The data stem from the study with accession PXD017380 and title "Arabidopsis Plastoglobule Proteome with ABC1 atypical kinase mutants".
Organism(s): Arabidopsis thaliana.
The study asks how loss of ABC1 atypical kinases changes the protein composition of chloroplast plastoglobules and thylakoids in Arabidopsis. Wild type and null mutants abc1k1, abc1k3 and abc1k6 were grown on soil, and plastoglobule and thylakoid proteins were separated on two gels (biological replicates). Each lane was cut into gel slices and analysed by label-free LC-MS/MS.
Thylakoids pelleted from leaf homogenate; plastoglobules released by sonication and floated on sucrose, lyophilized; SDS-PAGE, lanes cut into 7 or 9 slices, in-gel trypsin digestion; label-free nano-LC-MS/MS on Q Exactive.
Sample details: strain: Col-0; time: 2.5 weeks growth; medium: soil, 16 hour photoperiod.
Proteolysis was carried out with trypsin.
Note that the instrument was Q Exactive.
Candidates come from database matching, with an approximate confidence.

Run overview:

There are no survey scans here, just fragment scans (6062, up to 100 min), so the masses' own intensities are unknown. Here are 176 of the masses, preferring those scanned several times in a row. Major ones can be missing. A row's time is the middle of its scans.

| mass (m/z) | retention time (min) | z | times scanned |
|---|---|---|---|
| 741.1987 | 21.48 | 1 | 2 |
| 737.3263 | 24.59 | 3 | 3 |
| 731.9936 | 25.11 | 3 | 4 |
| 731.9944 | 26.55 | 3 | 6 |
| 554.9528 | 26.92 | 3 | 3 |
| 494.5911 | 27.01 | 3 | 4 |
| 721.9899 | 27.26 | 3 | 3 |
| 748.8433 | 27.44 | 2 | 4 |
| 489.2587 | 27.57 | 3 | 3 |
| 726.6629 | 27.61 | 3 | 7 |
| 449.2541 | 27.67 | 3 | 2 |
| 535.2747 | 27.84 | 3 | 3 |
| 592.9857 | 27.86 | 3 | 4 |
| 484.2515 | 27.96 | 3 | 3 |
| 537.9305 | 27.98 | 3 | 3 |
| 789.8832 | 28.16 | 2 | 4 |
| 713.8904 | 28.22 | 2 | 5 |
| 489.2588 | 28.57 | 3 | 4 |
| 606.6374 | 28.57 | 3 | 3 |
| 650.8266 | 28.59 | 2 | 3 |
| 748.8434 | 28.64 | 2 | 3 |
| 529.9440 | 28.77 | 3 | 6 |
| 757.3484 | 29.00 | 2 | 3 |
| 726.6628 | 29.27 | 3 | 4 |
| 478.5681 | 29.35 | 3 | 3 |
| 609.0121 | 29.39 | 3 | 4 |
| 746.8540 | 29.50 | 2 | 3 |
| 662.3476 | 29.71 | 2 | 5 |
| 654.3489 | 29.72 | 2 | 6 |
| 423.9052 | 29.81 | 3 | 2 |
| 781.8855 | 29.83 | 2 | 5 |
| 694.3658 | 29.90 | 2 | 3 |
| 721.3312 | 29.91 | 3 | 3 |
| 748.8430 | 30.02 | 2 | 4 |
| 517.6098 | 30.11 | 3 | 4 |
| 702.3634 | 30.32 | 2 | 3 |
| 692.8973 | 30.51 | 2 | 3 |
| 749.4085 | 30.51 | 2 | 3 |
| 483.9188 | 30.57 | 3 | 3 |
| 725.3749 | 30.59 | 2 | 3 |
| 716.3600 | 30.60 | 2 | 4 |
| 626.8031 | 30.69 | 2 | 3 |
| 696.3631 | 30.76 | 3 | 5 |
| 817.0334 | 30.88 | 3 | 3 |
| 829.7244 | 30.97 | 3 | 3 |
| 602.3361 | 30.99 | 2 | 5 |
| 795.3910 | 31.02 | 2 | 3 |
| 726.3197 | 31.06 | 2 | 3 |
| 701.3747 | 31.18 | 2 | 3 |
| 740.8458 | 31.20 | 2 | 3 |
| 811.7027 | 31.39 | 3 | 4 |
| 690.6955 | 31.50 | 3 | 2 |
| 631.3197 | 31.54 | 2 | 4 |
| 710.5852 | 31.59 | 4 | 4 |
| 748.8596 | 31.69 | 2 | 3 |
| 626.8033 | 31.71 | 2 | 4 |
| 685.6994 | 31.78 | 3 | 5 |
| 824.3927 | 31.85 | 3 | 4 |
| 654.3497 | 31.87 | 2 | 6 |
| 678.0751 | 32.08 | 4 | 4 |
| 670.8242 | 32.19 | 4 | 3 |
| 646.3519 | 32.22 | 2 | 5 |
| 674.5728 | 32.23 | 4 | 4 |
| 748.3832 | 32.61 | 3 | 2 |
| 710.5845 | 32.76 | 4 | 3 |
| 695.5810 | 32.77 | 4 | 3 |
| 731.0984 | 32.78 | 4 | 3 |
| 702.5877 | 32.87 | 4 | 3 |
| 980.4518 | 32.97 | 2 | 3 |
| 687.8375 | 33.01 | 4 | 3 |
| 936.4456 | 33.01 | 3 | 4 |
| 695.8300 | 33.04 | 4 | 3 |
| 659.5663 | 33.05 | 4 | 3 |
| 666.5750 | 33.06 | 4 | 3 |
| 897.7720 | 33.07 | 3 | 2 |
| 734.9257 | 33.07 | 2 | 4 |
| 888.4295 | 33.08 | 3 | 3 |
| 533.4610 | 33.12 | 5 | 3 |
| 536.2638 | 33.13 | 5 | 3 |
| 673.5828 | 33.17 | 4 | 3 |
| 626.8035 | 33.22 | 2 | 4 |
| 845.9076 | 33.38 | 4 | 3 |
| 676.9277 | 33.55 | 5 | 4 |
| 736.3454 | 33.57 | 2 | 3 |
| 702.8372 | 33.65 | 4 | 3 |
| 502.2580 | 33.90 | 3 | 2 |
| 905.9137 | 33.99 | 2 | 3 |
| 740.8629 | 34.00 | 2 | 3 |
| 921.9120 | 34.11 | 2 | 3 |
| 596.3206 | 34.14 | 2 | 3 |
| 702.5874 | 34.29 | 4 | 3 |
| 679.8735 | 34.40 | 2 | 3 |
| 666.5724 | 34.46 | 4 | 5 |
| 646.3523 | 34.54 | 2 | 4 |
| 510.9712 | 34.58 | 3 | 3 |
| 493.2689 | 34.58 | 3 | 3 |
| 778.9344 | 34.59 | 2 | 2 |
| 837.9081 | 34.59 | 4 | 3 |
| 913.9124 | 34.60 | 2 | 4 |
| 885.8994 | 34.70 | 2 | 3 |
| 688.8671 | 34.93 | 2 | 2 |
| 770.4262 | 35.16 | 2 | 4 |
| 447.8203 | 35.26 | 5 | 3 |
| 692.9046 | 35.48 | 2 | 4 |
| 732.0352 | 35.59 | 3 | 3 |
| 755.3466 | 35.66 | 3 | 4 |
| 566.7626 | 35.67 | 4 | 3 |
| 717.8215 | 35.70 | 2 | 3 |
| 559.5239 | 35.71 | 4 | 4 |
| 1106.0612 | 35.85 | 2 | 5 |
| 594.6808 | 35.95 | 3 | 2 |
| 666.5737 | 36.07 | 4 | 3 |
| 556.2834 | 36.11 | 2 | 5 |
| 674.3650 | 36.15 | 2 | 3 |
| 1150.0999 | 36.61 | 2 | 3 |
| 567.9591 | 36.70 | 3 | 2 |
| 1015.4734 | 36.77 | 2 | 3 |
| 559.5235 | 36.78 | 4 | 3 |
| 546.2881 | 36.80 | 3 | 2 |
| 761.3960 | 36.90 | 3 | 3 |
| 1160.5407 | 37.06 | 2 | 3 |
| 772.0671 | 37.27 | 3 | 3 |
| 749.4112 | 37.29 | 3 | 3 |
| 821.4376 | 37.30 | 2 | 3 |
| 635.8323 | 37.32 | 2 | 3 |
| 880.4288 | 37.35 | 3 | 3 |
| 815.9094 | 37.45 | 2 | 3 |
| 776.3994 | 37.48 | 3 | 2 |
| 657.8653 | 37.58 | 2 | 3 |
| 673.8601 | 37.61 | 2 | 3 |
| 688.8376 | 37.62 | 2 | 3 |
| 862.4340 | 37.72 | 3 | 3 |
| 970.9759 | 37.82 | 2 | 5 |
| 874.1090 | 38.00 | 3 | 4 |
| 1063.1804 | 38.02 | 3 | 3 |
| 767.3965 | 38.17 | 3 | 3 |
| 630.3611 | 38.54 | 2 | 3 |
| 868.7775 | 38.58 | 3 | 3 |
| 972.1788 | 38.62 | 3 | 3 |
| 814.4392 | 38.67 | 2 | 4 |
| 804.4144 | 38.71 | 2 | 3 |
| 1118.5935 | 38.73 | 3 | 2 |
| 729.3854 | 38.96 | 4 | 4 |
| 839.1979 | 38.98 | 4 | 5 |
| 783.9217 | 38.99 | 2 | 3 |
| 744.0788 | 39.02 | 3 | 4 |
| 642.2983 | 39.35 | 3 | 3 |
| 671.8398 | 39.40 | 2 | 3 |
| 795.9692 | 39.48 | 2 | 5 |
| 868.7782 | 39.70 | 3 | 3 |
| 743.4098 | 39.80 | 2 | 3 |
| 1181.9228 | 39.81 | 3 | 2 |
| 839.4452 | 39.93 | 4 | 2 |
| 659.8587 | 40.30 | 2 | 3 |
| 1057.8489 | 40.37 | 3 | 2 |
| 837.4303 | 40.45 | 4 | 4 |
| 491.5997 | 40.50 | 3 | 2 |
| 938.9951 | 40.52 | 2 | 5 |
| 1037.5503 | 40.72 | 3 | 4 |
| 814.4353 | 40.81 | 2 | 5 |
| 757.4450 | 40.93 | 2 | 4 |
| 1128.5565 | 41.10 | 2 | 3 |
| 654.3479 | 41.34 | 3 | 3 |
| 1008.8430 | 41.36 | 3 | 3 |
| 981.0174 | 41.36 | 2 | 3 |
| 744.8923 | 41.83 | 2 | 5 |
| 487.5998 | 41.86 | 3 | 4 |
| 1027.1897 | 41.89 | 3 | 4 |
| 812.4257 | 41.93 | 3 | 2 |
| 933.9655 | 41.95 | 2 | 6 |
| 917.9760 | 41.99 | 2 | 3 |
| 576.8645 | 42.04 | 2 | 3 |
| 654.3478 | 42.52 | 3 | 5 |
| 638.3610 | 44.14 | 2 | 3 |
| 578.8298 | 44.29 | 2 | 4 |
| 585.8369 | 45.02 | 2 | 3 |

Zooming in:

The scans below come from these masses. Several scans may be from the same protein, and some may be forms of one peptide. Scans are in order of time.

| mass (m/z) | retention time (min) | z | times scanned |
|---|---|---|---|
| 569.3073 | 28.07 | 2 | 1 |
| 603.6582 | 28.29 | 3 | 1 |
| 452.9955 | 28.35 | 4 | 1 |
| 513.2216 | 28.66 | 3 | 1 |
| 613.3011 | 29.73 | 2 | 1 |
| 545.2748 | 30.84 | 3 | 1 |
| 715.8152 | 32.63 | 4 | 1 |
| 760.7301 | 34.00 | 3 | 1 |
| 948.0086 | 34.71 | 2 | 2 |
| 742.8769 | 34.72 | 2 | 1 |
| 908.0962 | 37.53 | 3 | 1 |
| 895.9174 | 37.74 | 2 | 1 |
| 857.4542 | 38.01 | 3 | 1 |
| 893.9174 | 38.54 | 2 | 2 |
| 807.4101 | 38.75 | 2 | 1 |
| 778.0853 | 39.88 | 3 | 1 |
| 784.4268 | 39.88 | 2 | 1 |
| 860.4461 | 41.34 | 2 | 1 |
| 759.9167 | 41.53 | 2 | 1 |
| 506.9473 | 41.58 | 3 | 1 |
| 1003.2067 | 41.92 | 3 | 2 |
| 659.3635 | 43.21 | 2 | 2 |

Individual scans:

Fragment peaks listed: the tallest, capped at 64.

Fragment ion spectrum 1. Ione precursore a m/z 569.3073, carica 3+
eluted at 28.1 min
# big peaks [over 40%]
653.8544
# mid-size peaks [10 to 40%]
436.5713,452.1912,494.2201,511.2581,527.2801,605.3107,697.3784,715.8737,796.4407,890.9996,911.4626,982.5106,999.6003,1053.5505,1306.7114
Fragment ions: 527.2801 y10++; 605.3107 y12++; 653.8544 y13++; 697.3784 y6; 715.8737 b15++; 796.4407 y7; 911.4626 y8; 982.5106 y9; 1053.5505 y10; 1306.7114 y13
Peptide call: IANTPGVAADVGHINTR
Confidence in the match: confident
From: Malate dehydrogenase 1, mitochondrial (At1g53240, Q9ZP06) (or a close relative)

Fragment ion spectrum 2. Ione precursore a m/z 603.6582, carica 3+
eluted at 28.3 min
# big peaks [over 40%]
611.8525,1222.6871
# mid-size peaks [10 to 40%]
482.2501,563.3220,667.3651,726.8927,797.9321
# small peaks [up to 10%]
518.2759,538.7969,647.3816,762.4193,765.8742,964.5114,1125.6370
Fragment ions: 563.3220 y9++; 611.8525 y10++; 667.3651 y11-H2O++; 726.8927 y12++; 762.4193 y13++; 797.9321 y14++; 1125.6370 y9; 1222.6871 y10
Peptide call: DVAATEPPMHLHHLLK
Confidence in the match: probable
From: Protein IN CHLOROPLAST ATPASE BIOGENESIS, chloroplastic (PAB, Q94JY0)

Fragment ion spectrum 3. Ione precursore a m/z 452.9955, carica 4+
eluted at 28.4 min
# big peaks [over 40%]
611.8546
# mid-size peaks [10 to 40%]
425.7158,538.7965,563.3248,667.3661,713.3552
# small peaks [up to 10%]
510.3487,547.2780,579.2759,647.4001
Fragment ions: 510.3487 y4; 563.3248 y9++; 611.8546 y10++; 647.4001 y5; 667.3661 y11-H2O++; 713.3552 int(PPMHLH)
Peptide call: DVAATEPPMHLHHLLK
Confidence in the match: probable
From: Protein IN CHLOROPLAST ATPASE BIOGENESIS, chloroplastic (PAB, Q94JY0)

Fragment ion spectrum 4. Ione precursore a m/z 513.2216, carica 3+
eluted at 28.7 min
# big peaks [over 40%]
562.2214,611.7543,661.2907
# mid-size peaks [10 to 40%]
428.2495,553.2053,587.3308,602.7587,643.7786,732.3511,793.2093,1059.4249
Fragment ions: no ion series assigned
Peptide call: not identified

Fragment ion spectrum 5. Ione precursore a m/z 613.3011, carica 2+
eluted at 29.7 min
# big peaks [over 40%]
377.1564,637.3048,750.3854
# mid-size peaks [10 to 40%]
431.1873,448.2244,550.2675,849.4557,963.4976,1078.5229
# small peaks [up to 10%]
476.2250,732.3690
Fragment ions: 476.2250 y4-NH3; 550.2675 y5; 637.3048 y6; 732.3690 y7-H2O; 750.3854 y7; 849.4557 y8; 963.4976 y9; 1078.5229 y10
Peptide call: FDNVLSGC(pam)TAK
Confidence in the match: likely
From: D-amino-acid transaminase, chloroplastic (DAAT, Q8L493), if the peptide is right

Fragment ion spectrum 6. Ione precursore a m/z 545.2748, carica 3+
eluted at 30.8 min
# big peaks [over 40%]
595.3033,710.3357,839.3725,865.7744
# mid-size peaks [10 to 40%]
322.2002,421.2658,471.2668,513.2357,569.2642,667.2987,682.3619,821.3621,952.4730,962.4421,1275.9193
Fragment ions: 471.2668 b4; 569.2642 int(PNIED); 595.3033 y4; 682.3619 b6; 710.3357 y5; 821.3621 y6-H2O; 839.3725 y6; 952.4730 y7
Peptide call: IKDNPNIEDC(cam)VFR(me)
Confidence in the match: unlikely
Not ruled out: IKDNPNIED(me)C(cam)VFR (unlikely)
The fragments leave the site open.
From: Peptidyl-prolyl cis-trans isomerase CYP38, chloroplastic (CYP38, Q9SSA5), if the peptide is right

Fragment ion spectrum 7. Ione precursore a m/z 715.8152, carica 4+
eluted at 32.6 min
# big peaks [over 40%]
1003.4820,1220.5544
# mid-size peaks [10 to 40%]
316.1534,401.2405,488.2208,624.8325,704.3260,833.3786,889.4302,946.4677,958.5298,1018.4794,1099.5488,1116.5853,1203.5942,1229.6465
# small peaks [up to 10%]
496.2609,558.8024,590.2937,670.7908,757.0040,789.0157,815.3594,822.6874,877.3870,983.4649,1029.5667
Fragment ions: no ion series assigned
Peptide call: none found

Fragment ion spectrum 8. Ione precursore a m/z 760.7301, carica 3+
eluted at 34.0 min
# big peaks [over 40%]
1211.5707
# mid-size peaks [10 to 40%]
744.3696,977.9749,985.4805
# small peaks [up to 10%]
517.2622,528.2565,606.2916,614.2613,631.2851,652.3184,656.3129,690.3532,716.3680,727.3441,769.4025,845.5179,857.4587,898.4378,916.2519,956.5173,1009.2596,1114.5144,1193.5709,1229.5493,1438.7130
Fragment ions: 528.2565 y4; 606.2916 y10++; 631.2851 int(PQYQN); 652.3184 y16+++; 656.3129 y5; 744.3696 int(PQYQNI); 769.4025 y6; 898.4378 y7; 956.5173 b8; 977.9749 y16++; 985.4805 y8; 1114.5144 y9; 1193.5709 y10-H2O; 1211.5707 y10; 1438.7130 y12
Peptide call: LVLPQYQNIPESEIQESHR
Confidence in the match: confident
From: 2-oxoadipate dioxygenase/decarboxylase, chloroplastic (At1g07040, Q9LMJ7)

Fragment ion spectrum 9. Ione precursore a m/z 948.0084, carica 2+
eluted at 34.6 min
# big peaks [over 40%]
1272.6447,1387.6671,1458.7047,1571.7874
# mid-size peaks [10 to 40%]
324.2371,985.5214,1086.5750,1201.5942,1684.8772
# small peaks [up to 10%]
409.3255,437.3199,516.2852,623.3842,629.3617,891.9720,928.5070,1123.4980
Fragment ions: 324.2371 b3; 437.3199 b4; 516.2852 y4; 623.3842 b6; 629.3617 y5; 928.5070 y9; 985.5214 y10; 1086.5750 y11; 1201.5942 y12; 1272.6447 y13; 1387.6671 y14; 1458.7047 y15; 1571.7874 y16; 1684.8772 y17
Peptide call: IPIIADADTGGGNALNVQR
Confidence in the match: confident
From: At1g21440 (At1g21440, Q501F7)

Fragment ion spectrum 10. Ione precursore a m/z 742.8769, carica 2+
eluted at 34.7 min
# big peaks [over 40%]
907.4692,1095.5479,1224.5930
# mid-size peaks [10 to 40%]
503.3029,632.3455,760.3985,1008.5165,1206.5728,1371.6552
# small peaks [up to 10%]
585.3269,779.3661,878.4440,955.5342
Fragment ions: 632.3455 y5; 760.3985 y6; 907.4692 y7; 1008.5165 y8; 1095.5479 y9; 1206.5728 b10-NH3; 1224.5930 y10; 1371.6552 y11
Peptide call: IFESTFQEQLSR
Confidence in the match: confident
From: 2-oxoadipate dioxygenase/decarboxylase, chloroplastic (At1g07040, Q9LMJ7)

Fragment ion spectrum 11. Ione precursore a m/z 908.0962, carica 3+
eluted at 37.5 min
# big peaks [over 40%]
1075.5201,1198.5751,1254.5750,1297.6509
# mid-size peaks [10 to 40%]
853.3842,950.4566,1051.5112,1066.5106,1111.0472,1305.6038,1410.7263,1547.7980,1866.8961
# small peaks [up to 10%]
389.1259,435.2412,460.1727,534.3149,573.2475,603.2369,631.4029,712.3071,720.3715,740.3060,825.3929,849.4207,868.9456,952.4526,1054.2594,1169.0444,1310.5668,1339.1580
Fragment ions: no ion series assigned
Peptide call: not identified

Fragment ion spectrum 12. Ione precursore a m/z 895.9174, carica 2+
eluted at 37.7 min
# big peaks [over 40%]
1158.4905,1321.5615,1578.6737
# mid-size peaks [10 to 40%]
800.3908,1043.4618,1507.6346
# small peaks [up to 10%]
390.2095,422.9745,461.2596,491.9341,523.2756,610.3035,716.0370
Fragment ions: 390.2095 y3; 610.3035 y5; 1043.4618 y8; 1158.4905 y9; 1321.5615 y10; 1507.6346 y11; 1578.6737 y12
Peptide call: VIAWYDNEW(kyn)GYSQR
Confidence in the match: probable
From: Glyceraldehyde-3-phosphate dehydrogenase GAPA1, chloroplastic (GAPA1, P25856) (or a close relative)

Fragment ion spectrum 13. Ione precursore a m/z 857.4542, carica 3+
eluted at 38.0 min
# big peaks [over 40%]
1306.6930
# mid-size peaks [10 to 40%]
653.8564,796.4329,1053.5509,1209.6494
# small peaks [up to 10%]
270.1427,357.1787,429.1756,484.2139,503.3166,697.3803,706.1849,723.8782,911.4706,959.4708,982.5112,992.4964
Compared with scan 1, the neutral mass is about 864.44 Da heavier. Shared peaks include that scan's y6, y7, y8, y9, y10, y13 and y13++.
Fragment ions: 357.1787 int(VAAD); 653.8564 y13++; 697.3803 y6; 796.4329 y7; 911.4706 y8; 982.5112 y9; 992.4964 y19++; 1053.5509 y10; 1209.6494 y12; 1306.6930 y13
Peptide call: VSSLSLYDIANTPGVAADVGHINTR
Confidence in the match: probable
From: Malate dehydrogenase 1, mitochondrial (At1g53240, Q9ZP06) (or a close relative)

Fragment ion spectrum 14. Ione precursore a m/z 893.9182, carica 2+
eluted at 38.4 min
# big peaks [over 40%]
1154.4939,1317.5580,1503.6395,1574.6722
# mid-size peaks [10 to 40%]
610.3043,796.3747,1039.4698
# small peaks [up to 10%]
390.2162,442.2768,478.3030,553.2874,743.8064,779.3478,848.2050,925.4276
Compared with scan 12, this peptide measures about 4.00 Da lighter. Shared peaks include scan 12's y3 and y5. Shifted by that mass: that scan's y8 to 1039.4698, y9 to 1154.4939, y10 to 1317.5580, y11 to 1503.6395, y12 to 1574.6722.
Fragment ions: 390.2162 y3; 553.2874 y4; 610.3043 y5; 743.8064 y11-NH3++; 779.3478 y6-NH3; 796.3747 y6; 925.4276 y7; 1039.4698 y8; 1154.4939 y9; 1317.5580 y10; 1503.6395 y11; 1574.6722 y12
Peptide call: VIAWYDNEWGYSQR
Confidence in the match: confident
From: Glyceraldehyde-3-phosphate dehydrogenase GAPA1, chloroplastic (GAPA1, P25856) (or a close relative)

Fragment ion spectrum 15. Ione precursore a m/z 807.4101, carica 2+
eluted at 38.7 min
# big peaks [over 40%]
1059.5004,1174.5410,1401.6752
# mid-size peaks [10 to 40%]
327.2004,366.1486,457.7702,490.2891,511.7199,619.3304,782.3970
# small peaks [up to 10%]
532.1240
Fragment ions: 327.2004 b3; 490.2891 y4; 619.3304 y5; 782.3970 y6; 1059.5004 y8; 1174.5410 y9; 1401.6752 y11
Peptide call: LVNLDSW(kyn)YELETK
Confidence in the match: probable
From: At1g21440 (At1g21440, Q501F7)

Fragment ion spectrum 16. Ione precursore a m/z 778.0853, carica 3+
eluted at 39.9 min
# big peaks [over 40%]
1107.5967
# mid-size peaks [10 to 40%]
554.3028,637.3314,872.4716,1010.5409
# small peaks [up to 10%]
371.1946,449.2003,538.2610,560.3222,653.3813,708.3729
Fragment ions: 554.3028 y12++; 653.3813 y6; 872.4716 y19++; 1010.5409 y11; 1107.5967 y12
Peptide call: ALWFAPPNASAVPGGSGVNGPLPR
Confidence in the match: possible
From: 2-oxoadipate dioxygenase/decarboxylase, chloroplastic (At1g07040, Q9LMJ7), if the peptide is right

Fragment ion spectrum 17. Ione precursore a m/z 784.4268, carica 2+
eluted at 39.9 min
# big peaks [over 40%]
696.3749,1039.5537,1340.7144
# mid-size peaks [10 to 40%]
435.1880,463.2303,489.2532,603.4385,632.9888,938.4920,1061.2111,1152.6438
Fragment ions: 696.3749 y6; 938.4920 y8; 1039.5537 y9; 1152.6438 y10; 1340.7144 y12
Peptide call: VQSTITELPFFASK
Confidence in the match: probable
From: Malate dehydrogenase 1, mitochondrial (At1g53240, Q9ZP06) (or a close relative)

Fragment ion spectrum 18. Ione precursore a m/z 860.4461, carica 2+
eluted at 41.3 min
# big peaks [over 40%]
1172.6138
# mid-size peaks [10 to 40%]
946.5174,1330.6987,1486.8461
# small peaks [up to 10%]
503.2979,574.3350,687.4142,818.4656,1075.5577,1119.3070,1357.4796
Fragment ions: 503.2979 y4; 574.3350 y5; 687.4142 y6; 818.4656 y7; 946.5174 y8; 1075.5577 y9; 1172.6138 y10; 1330.6987 y12
Peptide call: LFEGTPEQMLASLQR
Confidence in the match: confident
From: Probable hydroxyacylglutathione hydrolase 2, chloroplastic (GLX2-4, Q8LDW8)

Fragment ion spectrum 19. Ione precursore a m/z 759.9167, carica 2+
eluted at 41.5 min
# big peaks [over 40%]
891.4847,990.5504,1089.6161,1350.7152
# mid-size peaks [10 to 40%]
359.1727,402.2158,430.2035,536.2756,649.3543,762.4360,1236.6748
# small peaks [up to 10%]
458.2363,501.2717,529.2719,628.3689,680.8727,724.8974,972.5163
Fragment ions: 359.1727 int(PNF); 402.2158 a4; 430.2035 b4; 529.2719 b5; 536.2756 y5; 649.3543 y6; 762.4360 y7; 891.4847 y8; 990.5504 y9; 1089.6161 y10; 1236.6748 y11; 1350.7152 y12
Peptide call: APNFVVELIQSSSK
Confidence in the match: confident
From: Red chlorophyll catabolite reductase, chloroplastic (RCCR, Q8LDU4)

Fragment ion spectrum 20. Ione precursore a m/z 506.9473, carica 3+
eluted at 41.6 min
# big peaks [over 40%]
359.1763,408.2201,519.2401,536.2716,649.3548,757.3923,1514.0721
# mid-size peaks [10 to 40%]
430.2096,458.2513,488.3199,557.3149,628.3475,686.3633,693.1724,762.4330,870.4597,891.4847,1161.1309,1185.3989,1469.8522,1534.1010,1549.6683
Same neutral mass as scan 19, in a different charge state and at about the same time. Recurring here: scan 19's b4, y5, y6, y7 and y8.
Fragment ions: 430.2096 b4; 519.2401 y5-NH3; 536.2716 y5; 557.3149 int(PNFVV); 628.3475 b6; 649.3548 y6; 757.3923 b7; 762.4330 y7; 891.4847 y8
Peptide call: APNFVVELIQSSSK
Confidence in the match: probable
From: Red chlorophyll catabolite reductase, chloroplastic (RCCR, Q8LDU4)

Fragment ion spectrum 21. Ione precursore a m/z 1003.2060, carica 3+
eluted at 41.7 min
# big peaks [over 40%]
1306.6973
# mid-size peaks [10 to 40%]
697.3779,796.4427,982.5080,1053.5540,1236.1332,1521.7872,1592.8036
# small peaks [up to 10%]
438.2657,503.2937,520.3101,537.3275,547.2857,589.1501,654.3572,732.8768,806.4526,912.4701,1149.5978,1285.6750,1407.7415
Against scan 13, this peptide measures about 437.26 Da heavier. Shared peaks include scan 13's y6, y7, y9, y10 and y13.
Fragment ions: 438.2657 b4; 503.2937 y4; 520.3101 b5-NH3; 697.3779 y6; 796.4427 y7; 982.5080 y9; 1053.5540 y10; 1236.1332 y24++; 1285.6750 y25++; 1306.6973 y13; 1407.7415 y14; 1521.7872 y15; 1592.8036 y16
Peptide call: LNPLVSSLSLYDIANTPGVAADVGHINTR
Confidence in the match: probable
From: Malate dehydrogenase 1, mitochondrial (At1g53240, Q9ZP06) (or a close relative)

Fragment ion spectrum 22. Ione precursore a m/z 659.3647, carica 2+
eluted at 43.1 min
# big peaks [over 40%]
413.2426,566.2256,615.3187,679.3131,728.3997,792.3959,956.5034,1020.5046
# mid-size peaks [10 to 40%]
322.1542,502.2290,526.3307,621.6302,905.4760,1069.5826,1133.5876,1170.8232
Fragment ions: 322.1542 y2; 413.2426 b4; 502.2290 y4-CH4SO; 526.3307 b5; 566.2256 y4; 615.3187 y10-NH3++; 679.3131 y5; 728.3997 y6-CH4SO; 792.3959 y6; 905.4760 y7; 956.5034 y8-CH4SO; 1020.5046 y8; 1133.5876 y9
Peptide call: ALLDLLLEDM(ox)R
Confidence in the match: confident
From: D-amino-acid transaminase, chloroplastic (DAAT, Q8L493)

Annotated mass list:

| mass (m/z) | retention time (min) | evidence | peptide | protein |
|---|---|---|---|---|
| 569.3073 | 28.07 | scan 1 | IANTPGVAADVGHINTR | At1g53240 (or a close relative) |
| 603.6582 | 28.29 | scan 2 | DVAATEPPMHLHHLLK | PAB |
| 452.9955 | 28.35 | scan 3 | DVAATEPPMHLHHLLK | PAB |
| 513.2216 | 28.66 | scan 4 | not assigned | - |
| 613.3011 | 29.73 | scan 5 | FDNVLSGC(pam)TAK (uncertain) | DAAT, if the peptide is right |
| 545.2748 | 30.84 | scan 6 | IKDNPNIEDC(cam)VFR(me) (only a guess) | CYP38, if the peptide is right |
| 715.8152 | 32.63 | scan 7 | not assigned | - |
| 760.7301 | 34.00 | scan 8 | LVLPQYQNIPESEIQESHR | At1g07040 |
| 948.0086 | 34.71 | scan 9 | IPIIADADTGGGNALNVQR | At1g21440 (Q501F7) |
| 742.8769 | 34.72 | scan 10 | IFESTFQEQLSR | At1g07040 |
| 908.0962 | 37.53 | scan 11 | not assigned | - |
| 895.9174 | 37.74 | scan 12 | VIAWYDNEW(kyn)GYSQR | GAPA1 (or a close relative) |
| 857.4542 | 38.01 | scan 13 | VSSLSLYDIANTPGVAADVGHINTR | At1g53240 (or a close relative) |
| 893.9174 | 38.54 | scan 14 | VIAWYDNEWGYSQR | GAPA1 (or a close relative) |
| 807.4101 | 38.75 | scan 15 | LVNLDSW(kyn)YELETK | At1g21440 (Q501F7) |
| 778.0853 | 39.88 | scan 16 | ALWFAPPNASAVPGGSGVNGPLPR (uncertain) | At1g07040, if the peptide is right |
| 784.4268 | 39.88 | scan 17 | VQSTITELPFFASK | At1g53240 (or a close relative) |
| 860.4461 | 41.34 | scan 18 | LFEGTPEQMLASLQR | GLX2-4 |
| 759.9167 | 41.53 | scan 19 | APNFVVELIQSSSK | RCCR |
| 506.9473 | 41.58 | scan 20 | APNFVVELIQSSSK | RCCR |
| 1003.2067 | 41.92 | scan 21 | LNPLVSSLSLYDIANTPGVAADVGHINTR | At1g53240 (or a close relative) |
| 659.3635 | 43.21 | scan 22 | ALLDLLLEDM(ox)R | DAAT |

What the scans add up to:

- Scans 1, 13, 17 and 21: 4 peptides of Malate dehydrogenase 1, mitochondrial (At1g53240, Q9ZP06). These scans cover residues 51-79 and 283-296 of its 341 residues. Each could also come from a close relative.
- Scans 8 and 10: 2 peptides of 2-oxoadipate dioxygenase/decarboxylase, chloroplastic (At1g07040, Q9LMJ7). These scans cover residues 327-345 and 357-368 of its 371 residues. Scan 16 may belong here too.
- Scans 9 and 15: 2 peptides of At1g21440 (At1g21440, Q501F7). These scans cover residues 114-132 and 312-324 of its 336 residues.